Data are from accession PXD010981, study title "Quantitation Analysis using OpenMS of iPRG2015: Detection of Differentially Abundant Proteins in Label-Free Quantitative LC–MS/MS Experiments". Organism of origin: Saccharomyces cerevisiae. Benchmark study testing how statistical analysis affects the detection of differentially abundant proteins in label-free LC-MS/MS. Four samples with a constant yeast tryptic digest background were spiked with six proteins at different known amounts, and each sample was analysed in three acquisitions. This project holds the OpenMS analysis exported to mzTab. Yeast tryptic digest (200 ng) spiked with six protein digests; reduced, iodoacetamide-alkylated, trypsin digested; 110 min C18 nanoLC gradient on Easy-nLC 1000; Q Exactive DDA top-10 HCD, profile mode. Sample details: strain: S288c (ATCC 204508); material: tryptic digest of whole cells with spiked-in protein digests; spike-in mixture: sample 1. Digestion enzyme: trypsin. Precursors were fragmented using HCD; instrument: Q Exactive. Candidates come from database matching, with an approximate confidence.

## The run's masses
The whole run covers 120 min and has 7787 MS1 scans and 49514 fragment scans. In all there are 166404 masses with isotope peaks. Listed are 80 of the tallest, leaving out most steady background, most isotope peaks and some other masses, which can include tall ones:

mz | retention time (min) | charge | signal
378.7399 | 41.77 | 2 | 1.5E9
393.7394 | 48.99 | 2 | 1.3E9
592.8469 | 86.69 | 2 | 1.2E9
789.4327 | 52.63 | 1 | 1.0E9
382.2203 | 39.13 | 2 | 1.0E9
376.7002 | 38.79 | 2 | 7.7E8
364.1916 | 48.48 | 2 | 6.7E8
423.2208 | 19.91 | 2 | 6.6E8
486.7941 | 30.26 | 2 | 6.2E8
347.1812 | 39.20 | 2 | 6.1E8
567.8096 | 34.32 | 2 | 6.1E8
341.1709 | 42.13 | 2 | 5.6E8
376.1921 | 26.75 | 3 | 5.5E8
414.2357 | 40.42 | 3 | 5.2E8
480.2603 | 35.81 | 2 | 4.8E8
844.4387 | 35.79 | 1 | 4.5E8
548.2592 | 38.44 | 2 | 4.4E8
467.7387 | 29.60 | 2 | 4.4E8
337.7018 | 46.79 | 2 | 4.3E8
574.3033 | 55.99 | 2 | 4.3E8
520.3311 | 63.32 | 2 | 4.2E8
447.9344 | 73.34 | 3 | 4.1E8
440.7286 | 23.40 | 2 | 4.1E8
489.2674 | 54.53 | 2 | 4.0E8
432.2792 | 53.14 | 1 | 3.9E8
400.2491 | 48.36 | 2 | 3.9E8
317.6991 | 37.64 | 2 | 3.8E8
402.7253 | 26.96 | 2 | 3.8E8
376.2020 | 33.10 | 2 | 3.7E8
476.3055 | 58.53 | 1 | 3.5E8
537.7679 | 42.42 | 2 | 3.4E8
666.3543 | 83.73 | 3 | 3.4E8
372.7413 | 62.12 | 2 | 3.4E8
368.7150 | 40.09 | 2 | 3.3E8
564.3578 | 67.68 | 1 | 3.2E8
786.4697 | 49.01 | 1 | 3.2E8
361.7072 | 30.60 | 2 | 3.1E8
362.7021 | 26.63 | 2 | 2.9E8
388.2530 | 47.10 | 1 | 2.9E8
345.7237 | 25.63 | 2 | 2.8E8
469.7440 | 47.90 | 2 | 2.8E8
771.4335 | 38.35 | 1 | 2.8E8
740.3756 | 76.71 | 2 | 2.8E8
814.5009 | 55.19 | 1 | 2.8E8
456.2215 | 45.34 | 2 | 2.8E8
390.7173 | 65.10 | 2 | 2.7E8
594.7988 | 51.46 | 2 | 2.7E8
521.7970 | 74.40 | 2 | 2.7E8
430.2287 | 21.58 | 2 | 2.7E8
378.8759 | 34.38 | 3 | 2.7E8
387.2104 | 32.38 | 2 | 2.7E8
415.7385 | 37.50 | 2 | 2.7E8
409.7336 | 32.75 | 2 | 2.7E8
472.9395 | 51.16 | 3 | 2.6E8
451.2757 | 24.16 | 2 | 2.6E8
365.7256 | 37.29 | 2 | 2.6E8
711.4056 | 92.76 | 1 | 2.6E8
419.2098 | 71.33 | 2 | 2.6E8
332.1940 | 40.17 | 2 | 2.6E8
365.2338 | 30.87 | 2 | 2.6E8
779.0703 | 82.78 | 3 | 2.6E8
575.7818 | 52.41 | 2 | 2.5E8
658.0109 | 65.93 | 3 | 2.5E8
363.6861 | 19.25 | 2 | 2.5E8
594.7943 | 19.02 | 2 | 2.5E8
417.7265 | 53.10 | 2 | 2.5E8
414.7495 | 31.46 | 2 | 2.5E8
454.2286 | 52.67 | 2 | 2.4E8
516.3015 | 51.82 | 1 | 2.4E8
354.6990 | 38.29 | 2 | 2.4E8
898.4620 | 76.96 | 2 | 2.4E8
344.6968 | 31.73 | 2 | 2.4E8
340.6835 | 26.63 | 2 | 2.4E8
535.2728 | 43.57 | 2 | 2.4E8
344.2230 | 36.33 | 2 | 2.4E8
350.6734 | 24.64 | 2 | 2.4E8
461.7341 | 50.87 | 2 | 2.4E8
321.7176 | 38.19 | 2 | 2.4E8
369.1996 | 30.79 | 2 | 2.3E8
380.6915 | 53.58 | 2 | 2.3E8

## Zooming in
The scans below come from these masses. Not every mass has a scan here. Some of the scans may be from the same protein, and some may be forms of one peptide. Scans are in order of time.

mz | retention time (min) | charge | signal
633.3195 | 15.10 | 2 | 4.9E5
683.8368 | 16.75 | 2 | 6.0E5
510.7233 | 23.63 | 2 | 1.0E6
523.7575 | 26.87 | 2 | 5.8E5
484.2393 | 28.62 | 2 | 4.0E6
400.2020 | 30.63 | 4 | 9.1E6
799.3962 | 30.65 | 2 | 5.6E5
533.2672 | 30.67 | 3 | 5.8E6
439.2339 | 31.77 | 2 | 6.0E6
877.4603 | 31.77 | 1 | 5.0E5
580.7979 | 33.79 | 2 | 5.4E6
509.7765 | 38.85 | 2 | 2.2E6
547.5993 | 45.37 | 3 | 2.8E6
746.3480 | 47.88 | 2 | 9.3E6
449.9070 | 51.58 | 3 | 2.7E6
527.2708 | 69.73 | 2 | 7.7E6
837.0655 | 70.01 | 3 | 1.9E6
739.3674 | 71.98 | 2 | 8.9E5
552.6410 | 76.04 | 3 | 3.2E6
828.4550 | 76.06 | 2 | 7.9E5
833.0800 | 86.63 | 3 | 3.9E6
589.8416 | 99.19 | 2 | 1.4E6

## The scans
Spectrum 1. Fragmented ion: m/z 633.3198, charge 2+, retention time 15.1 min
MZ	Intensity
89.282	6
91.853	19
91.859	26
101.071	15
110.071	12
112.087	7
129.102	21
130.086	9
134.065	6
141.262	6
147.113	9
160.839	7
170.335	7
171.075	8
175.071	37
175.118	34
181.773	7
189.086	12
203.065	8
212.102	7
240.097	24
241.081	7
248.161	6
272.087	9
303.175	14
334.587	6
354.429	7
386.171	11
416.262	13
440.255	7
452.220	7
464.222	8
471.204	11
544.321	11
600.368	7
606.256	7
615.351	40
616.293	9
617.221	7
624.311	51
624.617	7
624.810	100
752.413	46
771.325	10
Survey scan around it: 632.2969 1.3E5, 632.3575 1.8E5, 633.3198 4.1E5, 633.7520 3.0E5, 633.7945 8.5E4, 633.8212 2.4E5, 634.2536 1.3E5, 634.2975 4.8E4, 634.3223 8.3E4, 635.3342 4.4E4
Fragment annotation: precursor-NH3++ 624.810 | precursor-H2O++ 624.311 | y6 752.413 | y5 615.351 | y1 175.118 | b2-H2O 240.097 | a1 101.071 | y2 303.175 | y3 416.262 | immonium H 110.071 | y4 544.321 | b3 386.171 | b2-NH3 241.081 | immonium R-NH3 112.087
Candidate sequences: {"QEQQHAQLQR": "99%"}

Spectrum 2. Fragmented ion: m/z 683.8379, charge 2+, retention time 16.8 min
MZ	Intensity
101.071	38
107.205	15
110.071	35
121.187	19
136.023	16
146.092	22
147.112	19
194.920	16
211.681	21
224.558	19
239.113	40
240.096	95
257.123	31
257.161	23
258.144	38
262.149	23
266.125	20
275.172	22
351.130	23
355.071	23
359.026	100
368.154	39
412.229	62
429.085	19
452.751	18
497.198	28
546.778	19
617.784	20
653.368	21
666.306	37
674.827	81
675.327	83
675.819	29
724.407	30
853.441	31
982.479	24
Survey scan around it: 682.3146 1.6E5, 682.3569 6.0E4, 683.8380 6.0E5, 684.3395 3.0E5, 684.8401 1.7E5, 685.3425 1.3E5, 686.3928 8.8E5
Fragment annotation: b2-NH3 240.096 | precursor-NH3++ 675.327 | precursor-H2O++ 674.827 | y3 412.229 | b2-H2O 239.113 | b3-NH3 368.154 | a1 101.071 | y2-NH3 258.144 | immonium H 110.071 | b2 257.123 | y7 853.441 | y6 724.407 | b4-NH3 497.198 | y8 982.479 | y2-H2O 257.161 | y2 275.172 | y5 653.368 | int(HQ) 266.125 | y9-H2O++ 546.778 | y1 147.112
Candidate sequences: {"QQQEEAQLHQK": "99%"}

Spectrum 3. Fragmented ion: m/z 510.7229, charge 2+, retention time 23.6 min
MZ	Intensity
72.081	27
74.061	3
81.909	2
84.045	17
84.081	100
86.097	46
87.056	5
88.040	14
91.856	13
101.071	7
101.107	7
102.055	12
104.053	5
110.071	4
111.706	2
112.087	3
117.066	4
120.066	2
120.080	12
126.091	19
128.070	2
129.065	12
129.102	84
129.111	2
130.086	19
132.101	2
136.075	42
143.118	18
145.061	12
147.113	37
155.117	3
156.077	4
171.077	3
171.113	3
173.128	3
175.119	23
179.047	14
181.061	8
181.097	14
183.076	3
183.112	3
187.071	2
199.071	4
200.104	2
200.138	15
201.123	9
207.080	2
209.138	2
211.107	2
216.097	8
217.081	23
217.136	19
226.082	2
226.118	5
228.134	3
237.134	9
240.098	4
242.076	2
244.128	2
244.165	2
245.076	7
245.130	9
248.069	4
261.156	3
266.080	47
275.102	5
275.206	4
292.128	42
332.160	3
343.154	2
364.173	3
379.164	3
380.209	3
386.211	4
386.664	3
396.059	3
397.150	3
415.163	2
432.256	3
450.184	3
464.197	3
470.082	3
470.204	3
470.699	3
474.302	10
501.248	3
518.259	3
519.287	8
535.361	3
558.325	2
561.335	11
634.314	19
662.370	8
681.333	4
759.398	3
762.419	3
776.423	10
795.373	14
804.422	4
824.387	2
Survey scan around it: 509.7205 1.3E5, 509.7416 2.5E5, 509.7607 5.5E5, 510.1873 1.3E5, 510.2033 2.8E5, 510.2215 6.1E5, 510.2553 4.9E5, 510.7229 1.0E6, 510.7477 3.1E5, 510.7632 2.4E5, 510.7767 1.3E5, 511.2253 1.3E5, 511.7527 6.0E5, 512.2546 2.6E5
Fragment annotation: none made
Candidate sequences: none found

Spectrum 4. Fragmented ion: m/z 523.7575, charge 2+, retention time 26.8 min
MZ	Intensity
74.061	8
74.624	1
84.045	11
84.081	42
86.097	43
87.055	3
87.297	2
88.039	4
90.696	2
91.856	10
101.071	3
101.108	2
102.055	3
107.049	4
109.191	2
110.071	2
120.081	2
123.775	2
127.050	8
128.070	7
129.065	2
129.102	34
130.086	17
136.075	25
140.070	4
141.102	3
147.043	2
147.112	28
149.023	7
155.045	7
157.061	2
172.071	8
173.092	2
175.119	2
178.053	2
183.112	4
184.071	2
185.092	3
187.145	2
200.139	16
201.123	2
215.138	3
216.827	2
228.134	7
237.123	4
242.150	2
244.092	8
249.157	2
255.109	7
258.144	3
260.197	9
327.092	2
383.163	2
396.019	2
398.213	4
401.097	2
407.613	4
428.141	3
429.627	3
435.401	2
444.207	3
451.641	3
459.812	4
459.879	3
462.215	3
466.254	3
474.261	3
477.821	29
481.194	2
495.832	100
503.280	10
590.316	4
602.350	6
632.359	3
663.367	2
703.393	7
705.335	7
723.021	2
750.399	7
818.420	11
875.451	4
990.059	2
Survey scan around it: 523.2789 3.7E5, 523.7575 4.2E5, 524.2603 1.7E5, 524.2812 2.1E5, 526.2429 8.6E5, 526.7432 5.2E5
Fragment annotation: immonium L/I 86.097 | immonium K-NH3 84.081 | y1-H2O 129.102 | y1 147.112 | y1-NH3 130.086 | immonium E-H2O 84.045 | y7 818.420 | y4 503.280 | y2 260.197 | immonium T 74.061 | b2 172.071 | b2-NH3 155.045 | y6 703.393 | y5 602.350 | immonium D 88.039 | y8 875.451 | immonium E 102.055 | immonium N 87.055 | b5-NH3 428.141 | int(TVNE) 444.207 | b4-NH3 327.092 | immonium K 101.108
Candidate sequences: {"GNGDTVNEIK": "99%"}

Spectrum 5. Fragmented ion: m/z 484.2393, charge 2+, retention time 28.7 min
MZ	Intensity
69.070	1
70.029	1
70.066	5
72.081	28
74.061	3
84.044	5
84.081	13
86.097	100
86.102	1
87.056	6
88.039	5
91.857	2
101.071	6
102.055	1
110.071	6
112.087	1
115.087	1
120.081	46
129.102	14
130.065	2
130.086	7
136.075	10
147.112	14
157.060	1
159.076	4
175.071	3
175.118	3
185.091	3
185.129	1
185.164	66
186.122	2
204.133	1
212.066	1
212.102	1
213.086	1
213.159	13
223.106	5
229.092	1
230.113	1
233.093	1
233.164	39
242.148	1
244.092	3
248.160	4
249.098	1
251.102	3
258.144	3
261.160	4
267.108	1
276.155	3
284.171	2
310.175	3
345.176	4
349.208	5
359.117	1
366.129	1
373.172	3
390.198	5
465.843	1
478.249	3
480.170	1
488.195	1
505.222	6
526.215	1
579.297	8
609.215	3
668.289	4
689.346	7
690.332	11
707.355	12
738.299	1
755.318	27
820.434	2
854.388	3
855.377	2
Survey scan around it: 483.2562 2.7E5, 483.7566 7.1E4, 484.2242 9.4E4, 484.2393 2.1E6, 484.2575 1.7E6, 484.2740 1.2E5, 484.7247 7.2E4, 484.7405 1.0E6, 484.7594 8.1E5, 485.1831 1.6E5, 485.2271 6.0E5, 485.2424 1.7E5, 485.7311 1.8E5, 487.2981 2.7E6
Fragment annotation: immonium L/I 86.097 | a2 185.164 | immonium V 72.081 | y6 755.318 | y1 147.112 | y1-H2O 129.102 | b2 213.159 | immonium K-NH3 84.081 | immonium Y 136.075 | y1-NH3 130.086 | y4 505.222 | immonium N 87.056 | immonium D 88.039 | int(SY-CO) 223.106 | y3 390.198 | immonium E-H2O 84.044 | y5 668.289 | y2-H2O 258.144 | y2 276.155 | y7 854.388 | y3-NH3 373.172 | int(NE) 244.092 | int(SY) 251.102 | immonium E 102.055 | int(SYDN) 480.170 | y6-NH3 738.299 | int(DNE) 359.117 | y4-NH3 488.195 | int(SY-H2O) 233.093 | int(SYD) 366.129
Candidate sequences: {"LVSYDNEK": "99%"}
Probably mixed in: FIQTETTK (2+), giving y2 248.160 | b2 261.160 | y3 349.208 | y4 478.249 | y5 579.297 | y6 707.355 | y7 820.434

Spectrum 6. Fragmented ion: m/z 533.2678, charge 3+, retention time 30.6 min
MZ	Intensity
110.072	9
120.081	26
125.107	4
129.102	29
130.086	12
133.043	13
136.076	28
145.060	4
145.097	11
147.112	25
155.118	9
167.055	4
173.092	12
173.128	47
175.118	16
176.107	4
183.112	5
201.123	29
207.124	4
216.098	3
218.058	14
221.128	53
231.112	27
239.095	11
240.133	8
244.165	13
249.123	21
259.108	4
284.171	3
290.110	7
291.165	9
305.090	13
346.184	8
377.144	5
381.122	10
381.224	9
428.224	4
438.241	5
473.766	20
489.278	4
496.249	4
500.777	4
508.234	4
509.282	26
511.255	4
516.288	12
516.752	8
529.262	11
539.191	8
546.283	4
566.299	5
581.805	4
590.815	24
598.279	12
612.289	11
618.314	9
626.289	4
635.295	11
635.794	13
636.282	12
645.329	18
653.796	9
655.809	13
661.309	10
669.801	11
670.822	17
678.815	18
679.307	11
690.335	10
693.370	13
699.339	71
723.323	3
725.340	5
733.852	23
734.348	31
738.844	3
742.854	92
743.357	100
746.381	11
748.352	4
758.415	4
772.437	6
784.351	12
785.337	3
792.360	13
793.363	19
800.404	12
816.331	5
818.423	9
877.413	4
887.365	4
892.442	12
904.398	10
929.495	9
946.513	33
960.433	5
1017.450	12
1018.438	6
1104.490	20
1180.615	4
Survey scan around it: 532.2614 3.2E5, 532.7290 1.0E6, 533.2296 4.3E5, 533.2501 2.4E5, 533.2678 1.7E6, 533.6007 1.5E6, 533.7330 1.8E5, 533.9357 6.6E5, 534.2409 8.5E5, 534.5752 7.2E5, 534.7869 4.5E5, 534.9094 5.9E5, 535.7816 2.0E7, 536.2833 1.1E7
Fragment annotation: y14++ 13C 743.357 | y14++ 742.854 | y13++ 699.339 | a2 173.128 | y9 946.513 | y14-NH3++ 734.348 | y1-H2O 129.102 | b2 201.123 | immonium Y 136.076 | y5 509.282 | y1 147.112 | y11++ 590.815 | y14-H2O++ 733.852 | y9++ 473.766 | y12++ 670.822 | int(SGC[Carbamidomethyl]) 305.090 | immonium C(cam) 133.043 | y7 693.370 | y1-NH3 130.086 | y13-H2O++ 690.335 | int(GC[Carbamidomethyl]Y) 381.122 | y3 381.224 | y9-NH3 929.495 | immonium H 110.072 | b3-H2O 240.133 | int(PRPSAG) 566.299 | y4 438.241 | b2-H2O 183.112 | y11 1180.615 | y11-H2O++ 581.805 | int(SAG) 216.098 | y2 284.171
Candidate sequences: {"LSGC[Carbamidomethyl]YAPRPSAGPHK": "99%"}

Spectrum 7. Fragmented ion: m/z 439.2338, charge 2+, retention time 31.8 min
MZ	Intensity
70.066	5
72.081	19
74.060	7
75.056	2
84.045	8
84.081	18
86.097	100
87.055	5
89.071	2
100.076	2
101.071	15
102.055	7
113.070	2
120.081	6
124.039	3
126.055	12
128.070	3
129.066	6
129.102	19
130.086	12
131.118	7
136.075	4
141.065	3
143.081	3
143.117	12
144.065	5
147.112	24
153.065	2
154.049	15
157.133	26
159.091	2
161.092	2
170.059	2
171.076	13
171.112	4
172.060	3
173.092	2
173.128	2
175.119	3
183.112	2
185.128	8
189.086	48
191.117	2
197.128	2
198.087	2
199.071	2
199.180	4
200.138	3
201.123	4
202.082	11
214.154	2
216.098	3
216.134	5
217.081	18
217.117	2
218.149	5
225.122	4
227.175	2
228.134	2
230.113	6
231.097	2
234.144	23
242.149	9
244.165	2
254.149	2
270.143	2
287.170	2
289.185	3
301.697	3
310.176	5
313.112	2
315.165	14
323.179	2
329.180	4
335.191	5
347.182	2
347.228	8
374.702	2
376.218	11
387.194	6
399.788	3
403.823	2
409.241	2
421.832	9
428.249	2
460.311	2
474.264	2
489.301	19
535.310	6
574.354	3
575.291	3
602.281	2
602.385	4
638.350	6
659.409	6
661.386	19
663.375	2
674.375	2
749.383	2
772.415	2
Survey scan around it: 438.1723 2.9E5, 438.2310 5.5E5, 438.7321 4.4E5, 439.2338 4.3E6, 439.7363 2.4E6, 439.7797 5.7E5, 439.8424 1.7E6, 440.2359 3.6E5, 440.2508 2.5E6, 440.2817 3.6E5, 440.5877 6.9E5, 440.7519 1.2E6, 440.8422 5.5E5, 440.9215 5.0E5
Fragment annotation: immonium L/I 86.097 | a2 189.086 | y1 147.112 | y2 234.144 | y1-H2O 129.102 | y6 661.386 | b2 217.081 | immonium K-NH3 84.081 | int(SNL) 315.165 | y1-NH3 130.086 | y3 347.228 | immonium E-H2O 84.045 | immonium E 102.055 | y2-H2O 216.134 | immonium N 87.055 | y5 574.354 | y7-H2O 772.415 | int(SNLL) 428.249 | b2-H2O 199.071 | y2-NH3 217.117 | y4 460.311
Candidate sequences: {"SESNLLSK": "99%"}

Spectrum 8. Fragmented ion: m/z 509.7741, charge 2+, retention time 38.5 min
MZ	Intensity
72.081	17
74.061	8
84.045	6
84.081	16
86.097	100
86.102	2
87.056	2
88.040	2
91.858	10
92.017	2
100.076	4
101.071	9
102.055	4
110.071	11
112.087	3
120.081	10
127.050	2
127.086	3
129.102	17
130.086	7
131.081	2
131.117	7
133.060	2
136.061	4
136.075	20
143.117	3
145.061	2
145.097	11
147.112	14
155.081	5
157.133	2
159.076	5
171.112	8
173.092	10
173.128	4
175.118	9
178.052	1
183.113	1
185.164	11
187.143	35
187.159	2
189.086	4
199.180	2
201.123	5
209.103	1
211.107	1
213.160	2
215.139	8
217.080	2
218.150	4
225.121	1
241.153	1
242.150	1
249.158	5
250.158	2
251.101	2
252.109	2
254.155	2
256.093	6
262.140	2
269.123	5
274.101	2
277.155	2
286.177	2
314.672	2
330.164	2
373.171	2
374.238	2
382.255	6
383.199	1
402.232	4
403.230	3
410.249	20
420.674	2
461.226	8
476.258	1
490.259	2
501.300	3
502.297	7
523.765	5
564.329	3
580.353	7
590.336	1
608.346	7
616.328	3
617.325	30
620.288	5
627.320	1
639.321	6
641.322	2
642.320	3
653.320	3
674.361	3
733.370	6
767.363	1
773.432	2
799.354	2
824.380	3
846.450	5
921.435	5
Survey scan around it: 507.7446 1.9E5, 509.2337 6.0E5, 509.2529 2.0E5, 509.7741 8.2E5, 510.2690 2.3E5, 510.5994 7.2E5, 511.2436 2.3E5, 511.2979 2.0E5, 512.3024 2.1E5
Fragment annotation: immonium L/I 86.097 | y1-H2O 129.102 | immonium K-NH3 84.081 | y1 147.112 | a2 145.097 | b2 173.092 | immonium Q 101.071 | a1 74.061 | y1-NH3 130.086 | y6 733.370 | immonium E-H2O 84.045 | y7 846.450 | y5 620.288 | b2-H2O 155.081 | immonium E 102.055 | b3 286.177 | immonium D 88.040
Candidate sequences: {"TALLQDTEK": "50%"}

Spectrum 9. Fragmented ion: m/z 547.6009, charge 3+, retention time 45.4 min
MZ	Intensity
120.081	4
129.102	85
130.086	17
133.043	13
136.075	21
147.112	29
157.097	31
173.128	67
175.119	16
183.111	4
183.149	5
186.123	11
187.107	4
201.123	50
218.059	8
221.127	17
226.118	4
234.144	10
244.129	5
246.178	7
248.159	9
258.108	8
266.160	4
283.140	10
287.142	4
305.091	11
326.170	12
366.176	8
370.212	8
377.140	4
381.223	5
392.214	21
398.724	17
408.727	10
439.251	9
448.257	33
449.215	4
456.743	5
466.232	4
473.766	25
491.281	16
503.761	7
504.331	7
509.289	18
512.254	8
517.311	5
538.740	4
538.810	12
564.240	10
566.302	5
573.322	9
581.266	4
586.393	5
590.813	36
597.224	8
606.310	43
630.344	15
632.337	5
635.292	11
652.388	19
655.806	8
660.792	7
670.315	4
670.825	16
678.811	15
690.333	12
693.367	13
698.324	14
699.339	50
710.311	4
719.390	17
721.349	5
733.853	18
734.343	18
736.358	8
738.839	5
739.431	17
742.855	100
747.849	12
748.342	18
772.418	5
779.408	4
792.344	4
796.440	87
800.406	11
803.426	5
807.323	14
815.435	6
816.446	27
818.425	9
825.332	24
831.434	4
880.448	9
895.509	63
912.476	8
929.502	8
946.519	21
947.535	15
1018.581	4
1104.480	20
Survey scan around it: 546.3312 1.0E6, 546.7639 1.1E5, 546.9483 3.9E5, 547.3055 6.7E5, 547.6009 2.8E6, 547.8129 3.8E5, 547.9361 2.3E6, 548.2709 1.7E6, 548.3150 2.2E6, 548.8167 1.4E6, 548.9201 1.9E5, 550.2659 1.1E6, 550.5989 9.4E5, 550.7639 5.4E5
Relative to scan 6, this peptide measures about 43.00 Da heavier. The peaks in common include that scan's y3, y7, y9, y9++, y11++, y12++, y13++ and y14++. Moved by the same mass: that scan's b2 to 244.129.
Fragment annotation: y14++ 742.855 | a1 129.102 | y13++ 699.339 | y11++ 590.813 | b1 157.097 | y1 147.112 | y9++ 473.766 | immonium Y 136.075 | y9 946.519 | y14-NH3++ 734.343 | y14-H2O++ 733.853 | y1-NH3 130.086 | y12++ 670.825 | immonium C(cam) 133.043 | y7 693.367 | b14++ 747.849 | y13-H2O++ 690.333 | int(SGC[Carbamidomethyl]) 305.091 | b3-H2O 283.140 | y9-NH3 929.502 | int(PRPSAG) 566.302 | y3 381.223 | b2 244.129 | b14-H2O++ 738.839 | y2-H2O 266.160 | b2-H2O 226.118 | b13-H2O++ 670.315
Candidate sequences: {"[Carbamyl]-LSGC[Carbamidomethyl]YAPRPSAGPHK": "85%"}

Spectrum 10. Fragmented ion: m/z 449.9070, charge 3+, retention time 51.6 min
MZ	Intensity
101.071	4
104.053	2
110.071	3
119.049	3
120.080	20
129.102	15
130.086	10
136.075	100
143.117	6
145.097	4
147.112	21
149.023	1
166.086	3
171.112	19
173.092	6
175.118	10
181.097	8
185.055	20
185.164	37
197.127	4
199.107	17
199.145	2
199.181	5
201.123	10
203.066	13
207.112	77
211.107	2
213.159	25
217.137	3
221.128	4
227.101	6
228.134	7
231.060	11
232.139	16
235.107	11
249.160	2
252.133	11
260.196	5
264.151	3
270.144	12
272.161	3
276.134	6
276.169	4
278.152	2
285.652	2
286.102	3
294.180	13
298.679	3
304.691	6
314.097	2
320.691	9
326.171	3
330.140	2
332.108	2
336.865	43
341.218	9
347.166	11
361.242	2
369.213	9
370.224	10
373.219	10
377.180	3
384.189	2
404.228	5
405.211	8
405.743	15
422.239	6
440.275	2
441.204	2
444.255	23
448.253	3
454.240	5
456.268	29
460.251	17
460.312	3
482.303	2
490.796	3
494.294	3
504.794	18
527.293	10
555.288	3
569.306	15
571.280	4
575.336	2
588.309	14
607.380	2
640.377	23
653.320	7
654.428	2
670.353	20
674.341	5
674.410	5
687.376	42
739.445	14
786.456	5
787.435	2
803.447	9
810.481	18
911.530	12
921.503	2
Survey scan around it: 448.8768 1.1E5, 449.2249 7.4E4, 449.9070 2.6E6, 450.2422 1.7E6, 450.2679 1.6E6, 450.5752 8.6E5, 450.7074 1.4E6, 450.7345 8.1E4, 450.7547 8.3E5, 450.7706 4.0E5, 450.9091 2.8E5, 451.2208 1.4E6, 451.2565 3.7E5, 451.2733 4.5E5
Fragment annotation: none made
Candidate sequences: no reliable match

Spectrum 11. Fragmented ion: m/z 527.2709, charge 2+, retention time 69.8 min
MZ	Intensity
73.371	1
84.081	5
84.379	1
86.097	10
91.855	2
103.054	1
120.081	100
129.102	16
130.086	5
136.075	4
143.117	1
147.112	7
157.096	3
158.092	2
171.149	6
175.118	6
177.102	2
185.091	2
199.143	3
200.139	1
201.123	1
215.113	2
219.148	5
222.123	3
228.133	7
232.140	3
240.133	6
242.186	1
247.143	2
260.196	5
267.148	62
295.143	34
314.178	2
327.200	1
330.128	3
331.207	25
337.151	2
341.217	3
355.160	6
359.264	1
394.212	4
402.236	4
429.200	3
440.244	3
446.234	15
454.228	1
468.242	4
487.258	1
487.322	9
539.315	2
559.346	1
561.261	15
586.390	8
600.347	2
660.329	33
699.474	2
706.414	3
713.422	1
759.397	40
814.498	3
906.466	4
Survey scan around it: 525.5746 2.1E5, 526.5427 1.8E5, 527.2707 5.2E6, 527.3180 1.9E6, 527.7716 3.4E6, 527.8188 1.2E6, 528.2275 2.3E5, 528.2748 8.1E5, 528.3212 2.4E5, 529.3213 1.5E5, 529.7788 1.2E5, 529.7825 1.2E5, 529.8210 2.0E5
Fragment annotation: immonium F 120.081 | a2 267.148 | y7 759.397 | b2 295.143 | y6 660.329 | y3 331.207 | int(VG-CO) 129.102 | y5 561.261 | y4 446.234 | y1 175.118 | int(VV-CO) 171.149 | int(FV-CO) 219.148 | y8 906.466 | b3 394.212 | int(VG) 157.096 | int(VVDD) 429.200 | int(VV) 199.143 | int(VDD) 330.128 | y2 232.140 | y2-NH3 215.113 | int(FV) 247.143 | y1-NH3 158.092 | y3-NH3 314.178
Candidate sequences: {"FFVVDDVGR": "99%"}

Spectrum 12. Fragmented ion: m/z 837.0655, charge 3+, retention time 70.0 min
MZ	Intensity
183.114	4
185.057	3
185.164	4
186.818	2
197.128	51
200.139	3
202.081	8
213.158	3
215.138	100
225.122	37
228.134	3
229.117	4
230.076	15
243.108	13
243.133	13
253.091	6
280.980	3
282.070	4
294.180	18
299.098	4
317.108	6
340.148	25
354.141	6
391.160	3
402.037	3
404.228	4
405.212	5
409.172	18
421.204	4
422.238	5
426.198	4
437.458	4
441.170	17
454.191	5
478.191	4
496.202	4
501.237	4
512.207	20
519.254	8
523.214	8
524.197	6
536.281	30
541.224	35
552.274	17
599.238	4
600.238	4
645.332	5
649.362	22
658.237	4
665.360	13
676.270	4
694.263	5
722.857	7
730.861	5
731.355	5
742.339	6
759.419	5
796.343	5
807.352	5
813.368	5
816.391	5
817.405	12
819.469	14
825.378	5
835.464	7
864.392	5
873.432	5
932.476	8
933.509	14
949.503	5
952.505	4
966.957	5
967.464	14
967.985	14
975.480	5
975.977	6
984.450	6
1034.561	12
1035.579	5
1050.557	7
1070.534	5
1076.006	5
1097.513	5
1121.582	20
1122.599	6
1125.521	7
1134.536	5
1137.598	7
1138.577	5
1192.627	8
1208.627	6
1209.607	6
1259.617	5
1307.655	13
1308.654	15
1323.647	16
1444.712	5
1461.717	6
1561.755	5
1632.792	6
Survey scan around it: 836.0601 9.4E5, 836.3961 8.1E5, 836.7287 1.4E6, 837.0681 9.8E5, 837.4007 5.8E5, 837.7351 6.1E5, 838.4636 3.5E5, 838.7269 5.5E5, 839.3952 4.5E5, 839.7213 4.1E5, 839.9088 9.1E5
Fragment annotation: none made
Candidate sequences: unassigned

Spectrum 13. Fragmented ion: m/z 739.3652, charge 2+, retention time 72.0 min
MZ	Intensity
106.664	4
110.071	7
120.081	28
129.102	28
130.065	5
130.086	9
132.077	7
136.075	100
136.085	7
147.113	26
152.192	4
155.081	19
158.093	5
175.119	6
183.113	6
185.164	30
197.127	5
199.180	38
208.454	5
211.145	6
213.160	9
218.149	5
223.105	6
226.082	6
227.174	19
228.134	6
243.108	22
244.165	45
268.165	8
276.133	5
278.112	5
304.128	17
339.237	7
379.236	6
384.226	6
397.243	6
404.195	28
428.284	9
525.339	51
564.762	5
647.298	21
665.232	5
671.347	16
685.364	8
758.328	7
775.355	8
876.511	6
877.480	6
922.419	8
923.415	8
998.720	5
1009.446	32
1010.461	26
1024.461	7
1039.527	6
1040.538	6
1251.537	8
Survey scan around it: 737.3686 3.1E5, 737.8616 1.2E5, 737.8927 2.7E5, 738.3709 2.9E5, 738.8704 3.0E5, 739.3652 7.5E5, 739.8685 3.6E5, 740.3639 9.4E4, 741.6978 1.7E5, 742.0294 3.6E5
Fragment annotation: y2 244.165 | a2 199.180 | y8 1009.446 | y1-H2O 129.102 | y3 404.195 | immonium F 120.081 | y1 147.113 | y5 647.298 | b2 227.174 | y1-NH3 130.086 | b6-H2O 685.364 | y7 13C 923.415 | y6 775.355 | y7 922.419 | y10 1251.537 | y6-NH3 758.328
Candidate sequences: {"LLNQSFQGWC[Carbamidomethyl]PK": "99%"}

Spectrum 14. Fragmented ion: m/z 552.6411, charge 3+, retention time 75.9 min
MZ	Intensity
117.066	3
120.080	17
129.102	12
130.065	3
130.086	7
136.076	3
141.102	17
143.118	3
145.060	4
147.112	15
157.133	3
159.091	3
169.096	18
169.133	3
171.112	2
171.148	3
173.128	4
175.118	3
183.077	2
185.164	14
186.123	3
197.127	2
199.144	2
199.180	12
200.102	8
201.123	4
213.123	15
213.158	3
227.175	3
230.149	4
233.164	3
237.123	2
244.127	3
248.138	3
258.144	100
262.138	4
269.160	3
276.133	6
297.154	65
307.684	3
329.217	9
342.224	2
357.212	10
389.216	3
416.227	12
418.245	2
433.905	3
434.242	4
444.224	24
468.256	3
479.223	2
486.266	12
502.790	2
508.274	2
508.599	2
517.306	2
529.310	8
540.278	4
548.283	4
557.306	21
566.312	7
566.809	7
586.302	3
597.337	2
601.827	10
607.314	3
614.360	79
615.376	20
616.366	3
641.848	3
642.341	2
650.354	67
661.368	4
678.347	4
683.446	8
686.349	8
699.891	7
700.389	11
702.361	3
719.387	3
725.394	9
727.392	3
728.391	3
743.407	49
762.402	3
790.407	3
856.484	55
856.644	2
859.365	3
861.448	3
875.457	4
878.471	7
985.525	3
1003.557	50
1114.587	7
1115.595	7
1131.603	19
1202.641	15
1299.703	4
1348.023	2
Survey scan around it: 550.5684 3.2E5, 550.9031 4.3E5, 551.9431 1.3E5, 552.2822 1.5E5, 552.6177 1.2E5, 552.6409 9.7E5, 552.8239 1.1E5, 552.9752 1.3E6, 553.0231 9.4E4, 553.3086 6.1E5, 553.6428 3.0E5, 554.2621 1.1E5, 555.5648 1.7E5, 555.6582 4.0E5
Fragment annotation: b3 258.144 | y5 614.360 | y11++ 650.354 | int(PAQ) 297.154 | y7 856.484 | y8 1003.557 | y6 743.407 | int(PAQF) 444.224 | y9-H2O++ 557.306 | y9 1131.603 | int(PA) 169.096 | int(PA-CO) 141.102 | immonium F 120.080 | y10 1202.641 | y1 147.112 | int(LV-CO) 185.164 | y1-H2O 129.102 | y10++ 601.827 | b4 357.212 | y6-H2O 725.394 | a4 329.217 | int(AQ) 200.102 | int(PAQFIE) 686.349 | y9-NH3 13C 1115.595 | y9++ 13C 566.809 | y1-NH3 130.086 | y9-NH3 1114.587 | y9++ 566.312 | y12++ 699.891 | int(QF) 276.133 | a3 230.149 | b2 145.060 | y11 1299.703 | y2 262.138 | int(QF-CO) 248.138 | a2 117.066 | int(QFI) 389.216 | y5++ 307.684 | y2-H2O 244.127 | int(PVRD) 468.256 | int(VP-CO) 169.133 | int(LV) 213.158 | y11-NH3++ 641.848 | int(GL-CO) 143.118 | int(VP) 197.127 | y4 517.306 | int(GL) 171.112 | y3 418.245 | y5-NH3 597.337
Candidate sequences: {"SGLVPAQFIEPVRDK": "99%"}

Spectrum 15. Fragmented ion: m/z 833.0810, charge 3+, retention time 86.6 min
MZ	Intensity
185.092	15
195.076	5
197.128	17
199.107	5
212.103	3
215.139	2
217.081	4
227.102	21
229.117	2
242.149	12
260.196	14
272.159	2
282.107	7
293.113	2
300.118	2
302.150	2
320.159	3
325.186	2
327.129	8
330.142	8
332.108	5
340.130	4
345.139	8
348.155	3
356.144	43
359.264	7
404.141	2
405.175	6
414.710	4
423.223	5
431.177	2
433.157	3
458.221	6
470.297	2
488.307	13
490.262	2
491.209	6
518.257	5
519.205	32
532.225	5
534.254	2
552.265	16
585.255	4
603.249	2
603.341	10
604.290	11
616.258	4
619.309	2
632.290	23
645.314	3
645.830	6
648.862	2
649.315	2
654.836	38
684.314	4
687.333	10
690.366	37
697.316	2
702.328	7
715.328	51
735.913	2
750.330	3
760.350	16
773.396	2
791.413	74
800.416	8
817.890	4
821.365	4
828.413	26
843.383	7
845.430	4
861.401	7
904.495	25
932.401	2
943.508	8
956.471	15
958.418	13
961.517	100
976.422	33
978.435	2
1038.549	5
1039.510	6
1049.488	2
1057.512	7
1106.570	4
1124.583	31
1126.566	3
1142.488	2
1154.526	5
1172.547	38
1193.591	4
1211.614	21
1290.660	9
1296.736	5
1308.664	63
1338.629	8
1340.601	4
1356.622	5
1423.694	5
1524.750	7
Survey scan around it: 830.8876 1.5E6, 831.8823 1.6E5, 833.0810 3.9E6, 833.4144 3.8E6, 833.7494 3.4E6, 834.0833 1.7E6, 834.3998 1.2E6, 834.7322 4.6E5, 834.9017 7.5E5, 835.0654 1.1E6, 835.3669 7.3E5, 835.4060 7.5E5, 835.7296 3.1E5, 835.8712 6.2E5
Fragment annotation: none made
Candidate sequences: no reliable match

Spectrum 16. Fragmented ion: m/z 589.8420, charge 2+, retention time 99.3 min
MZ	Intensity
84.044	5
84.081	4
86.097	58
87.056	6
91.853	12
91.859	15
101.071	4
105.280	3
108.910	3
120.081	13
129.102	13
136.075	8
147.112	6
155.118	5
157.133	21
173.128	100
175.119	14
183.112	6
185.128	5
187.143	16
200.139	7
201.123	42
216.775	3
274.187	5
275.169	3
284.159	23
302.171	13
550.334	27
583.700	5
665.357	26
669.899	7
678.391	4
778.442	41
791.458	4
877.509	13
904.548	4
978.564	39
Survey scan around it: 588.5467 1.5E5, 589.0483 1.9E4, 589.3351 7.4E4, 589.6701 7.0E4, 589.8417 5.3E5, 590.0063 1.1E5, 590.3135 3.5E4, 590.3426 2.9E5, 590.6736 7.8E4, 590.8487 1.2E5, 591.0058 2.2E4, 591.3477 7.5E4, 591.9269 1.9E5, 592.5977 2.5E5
Fragment annotation: a2 173.128 | immonium L/I 86.097 | b2 201.123 | y6 778.442 | y8 978.564 | y4 550.334 | y5 665.357 | b3-H2O 284.159 | y1 175.119 | y7 877.509 | b3 302.171 | immonium Y 136.075 | b2-H2O 183.112 | y2 274.187
Candidate sequences: {"SLTVLDYLVR": "99%"}

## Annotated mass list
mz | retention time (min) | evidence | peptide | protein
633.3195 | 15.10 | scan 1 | QEQQHAQLQR | ENT2
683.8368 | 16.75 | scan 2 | QQQEEAQLHQK | ENT2
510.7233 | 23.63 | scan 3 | no label | -
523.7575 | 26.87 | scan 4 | GNGDTVNEIK | CTR86
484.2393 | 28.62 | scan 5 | LVSYDNEK | SLA1
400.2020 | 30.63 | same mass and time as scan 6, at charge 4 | LSGC[Carbamidomethyl]YAPRPSAGPHK | RPS4B
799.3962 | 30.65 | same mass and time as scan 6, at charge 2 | LSGC[Carbamidomethyl]YAPRPSAGPHK | RPS4B
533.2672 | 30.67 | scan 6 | LSGC[Carbamidomethyl]YAPRPSAGPHK | RPS4B
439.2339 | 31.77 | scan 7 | SESNLLSK | SLA1
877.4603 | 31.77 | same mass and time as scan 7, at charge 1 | SESNLLSK | SLA1
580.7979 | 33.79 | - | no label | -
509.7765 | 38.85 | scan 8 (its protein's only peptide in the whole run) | TALLQDTEK (uncertain) | KCC4, if the peptide is right (rests on one peptide)
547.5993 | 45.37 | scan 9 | [Carbamyl]-LSGC[Carbamidomethyl]YAPRPSAGPHK | RPS4B
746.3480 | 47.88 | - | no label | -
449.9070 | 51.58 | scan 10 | no label | -
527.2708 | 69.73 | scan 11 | FFVVDDVGR | SNF4
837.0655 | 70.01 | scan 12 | no label | -
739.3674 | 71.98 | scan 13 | LLNQSFQGWC[Carbamidomethyl]PK | DBP6
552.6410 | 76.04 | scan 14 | SGLVPAQFIEPVRDK | SLA1
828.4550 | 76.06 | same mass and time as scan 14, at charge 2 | SGLVPAQFIEPVRDK | SLA1
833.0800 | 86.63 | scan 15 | no label | -
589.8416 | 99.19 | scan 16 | SLTVLDYLVR | ENT2

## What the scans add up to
- Scans 1, 2 and 16: 3 peptides of Epsin-2 (ENT2, Q05785). These scans cover residues 76-85, 359-368 and 388-398 of its 613 residues.
- Scans 5, 7 and 14: 3 peptides of Actin cytoskeleton-regulatory complex protein SLA1 (SLA1, P32790). These scans cover residues 295-302, 402-416 and 785-792 of its 1244 residues.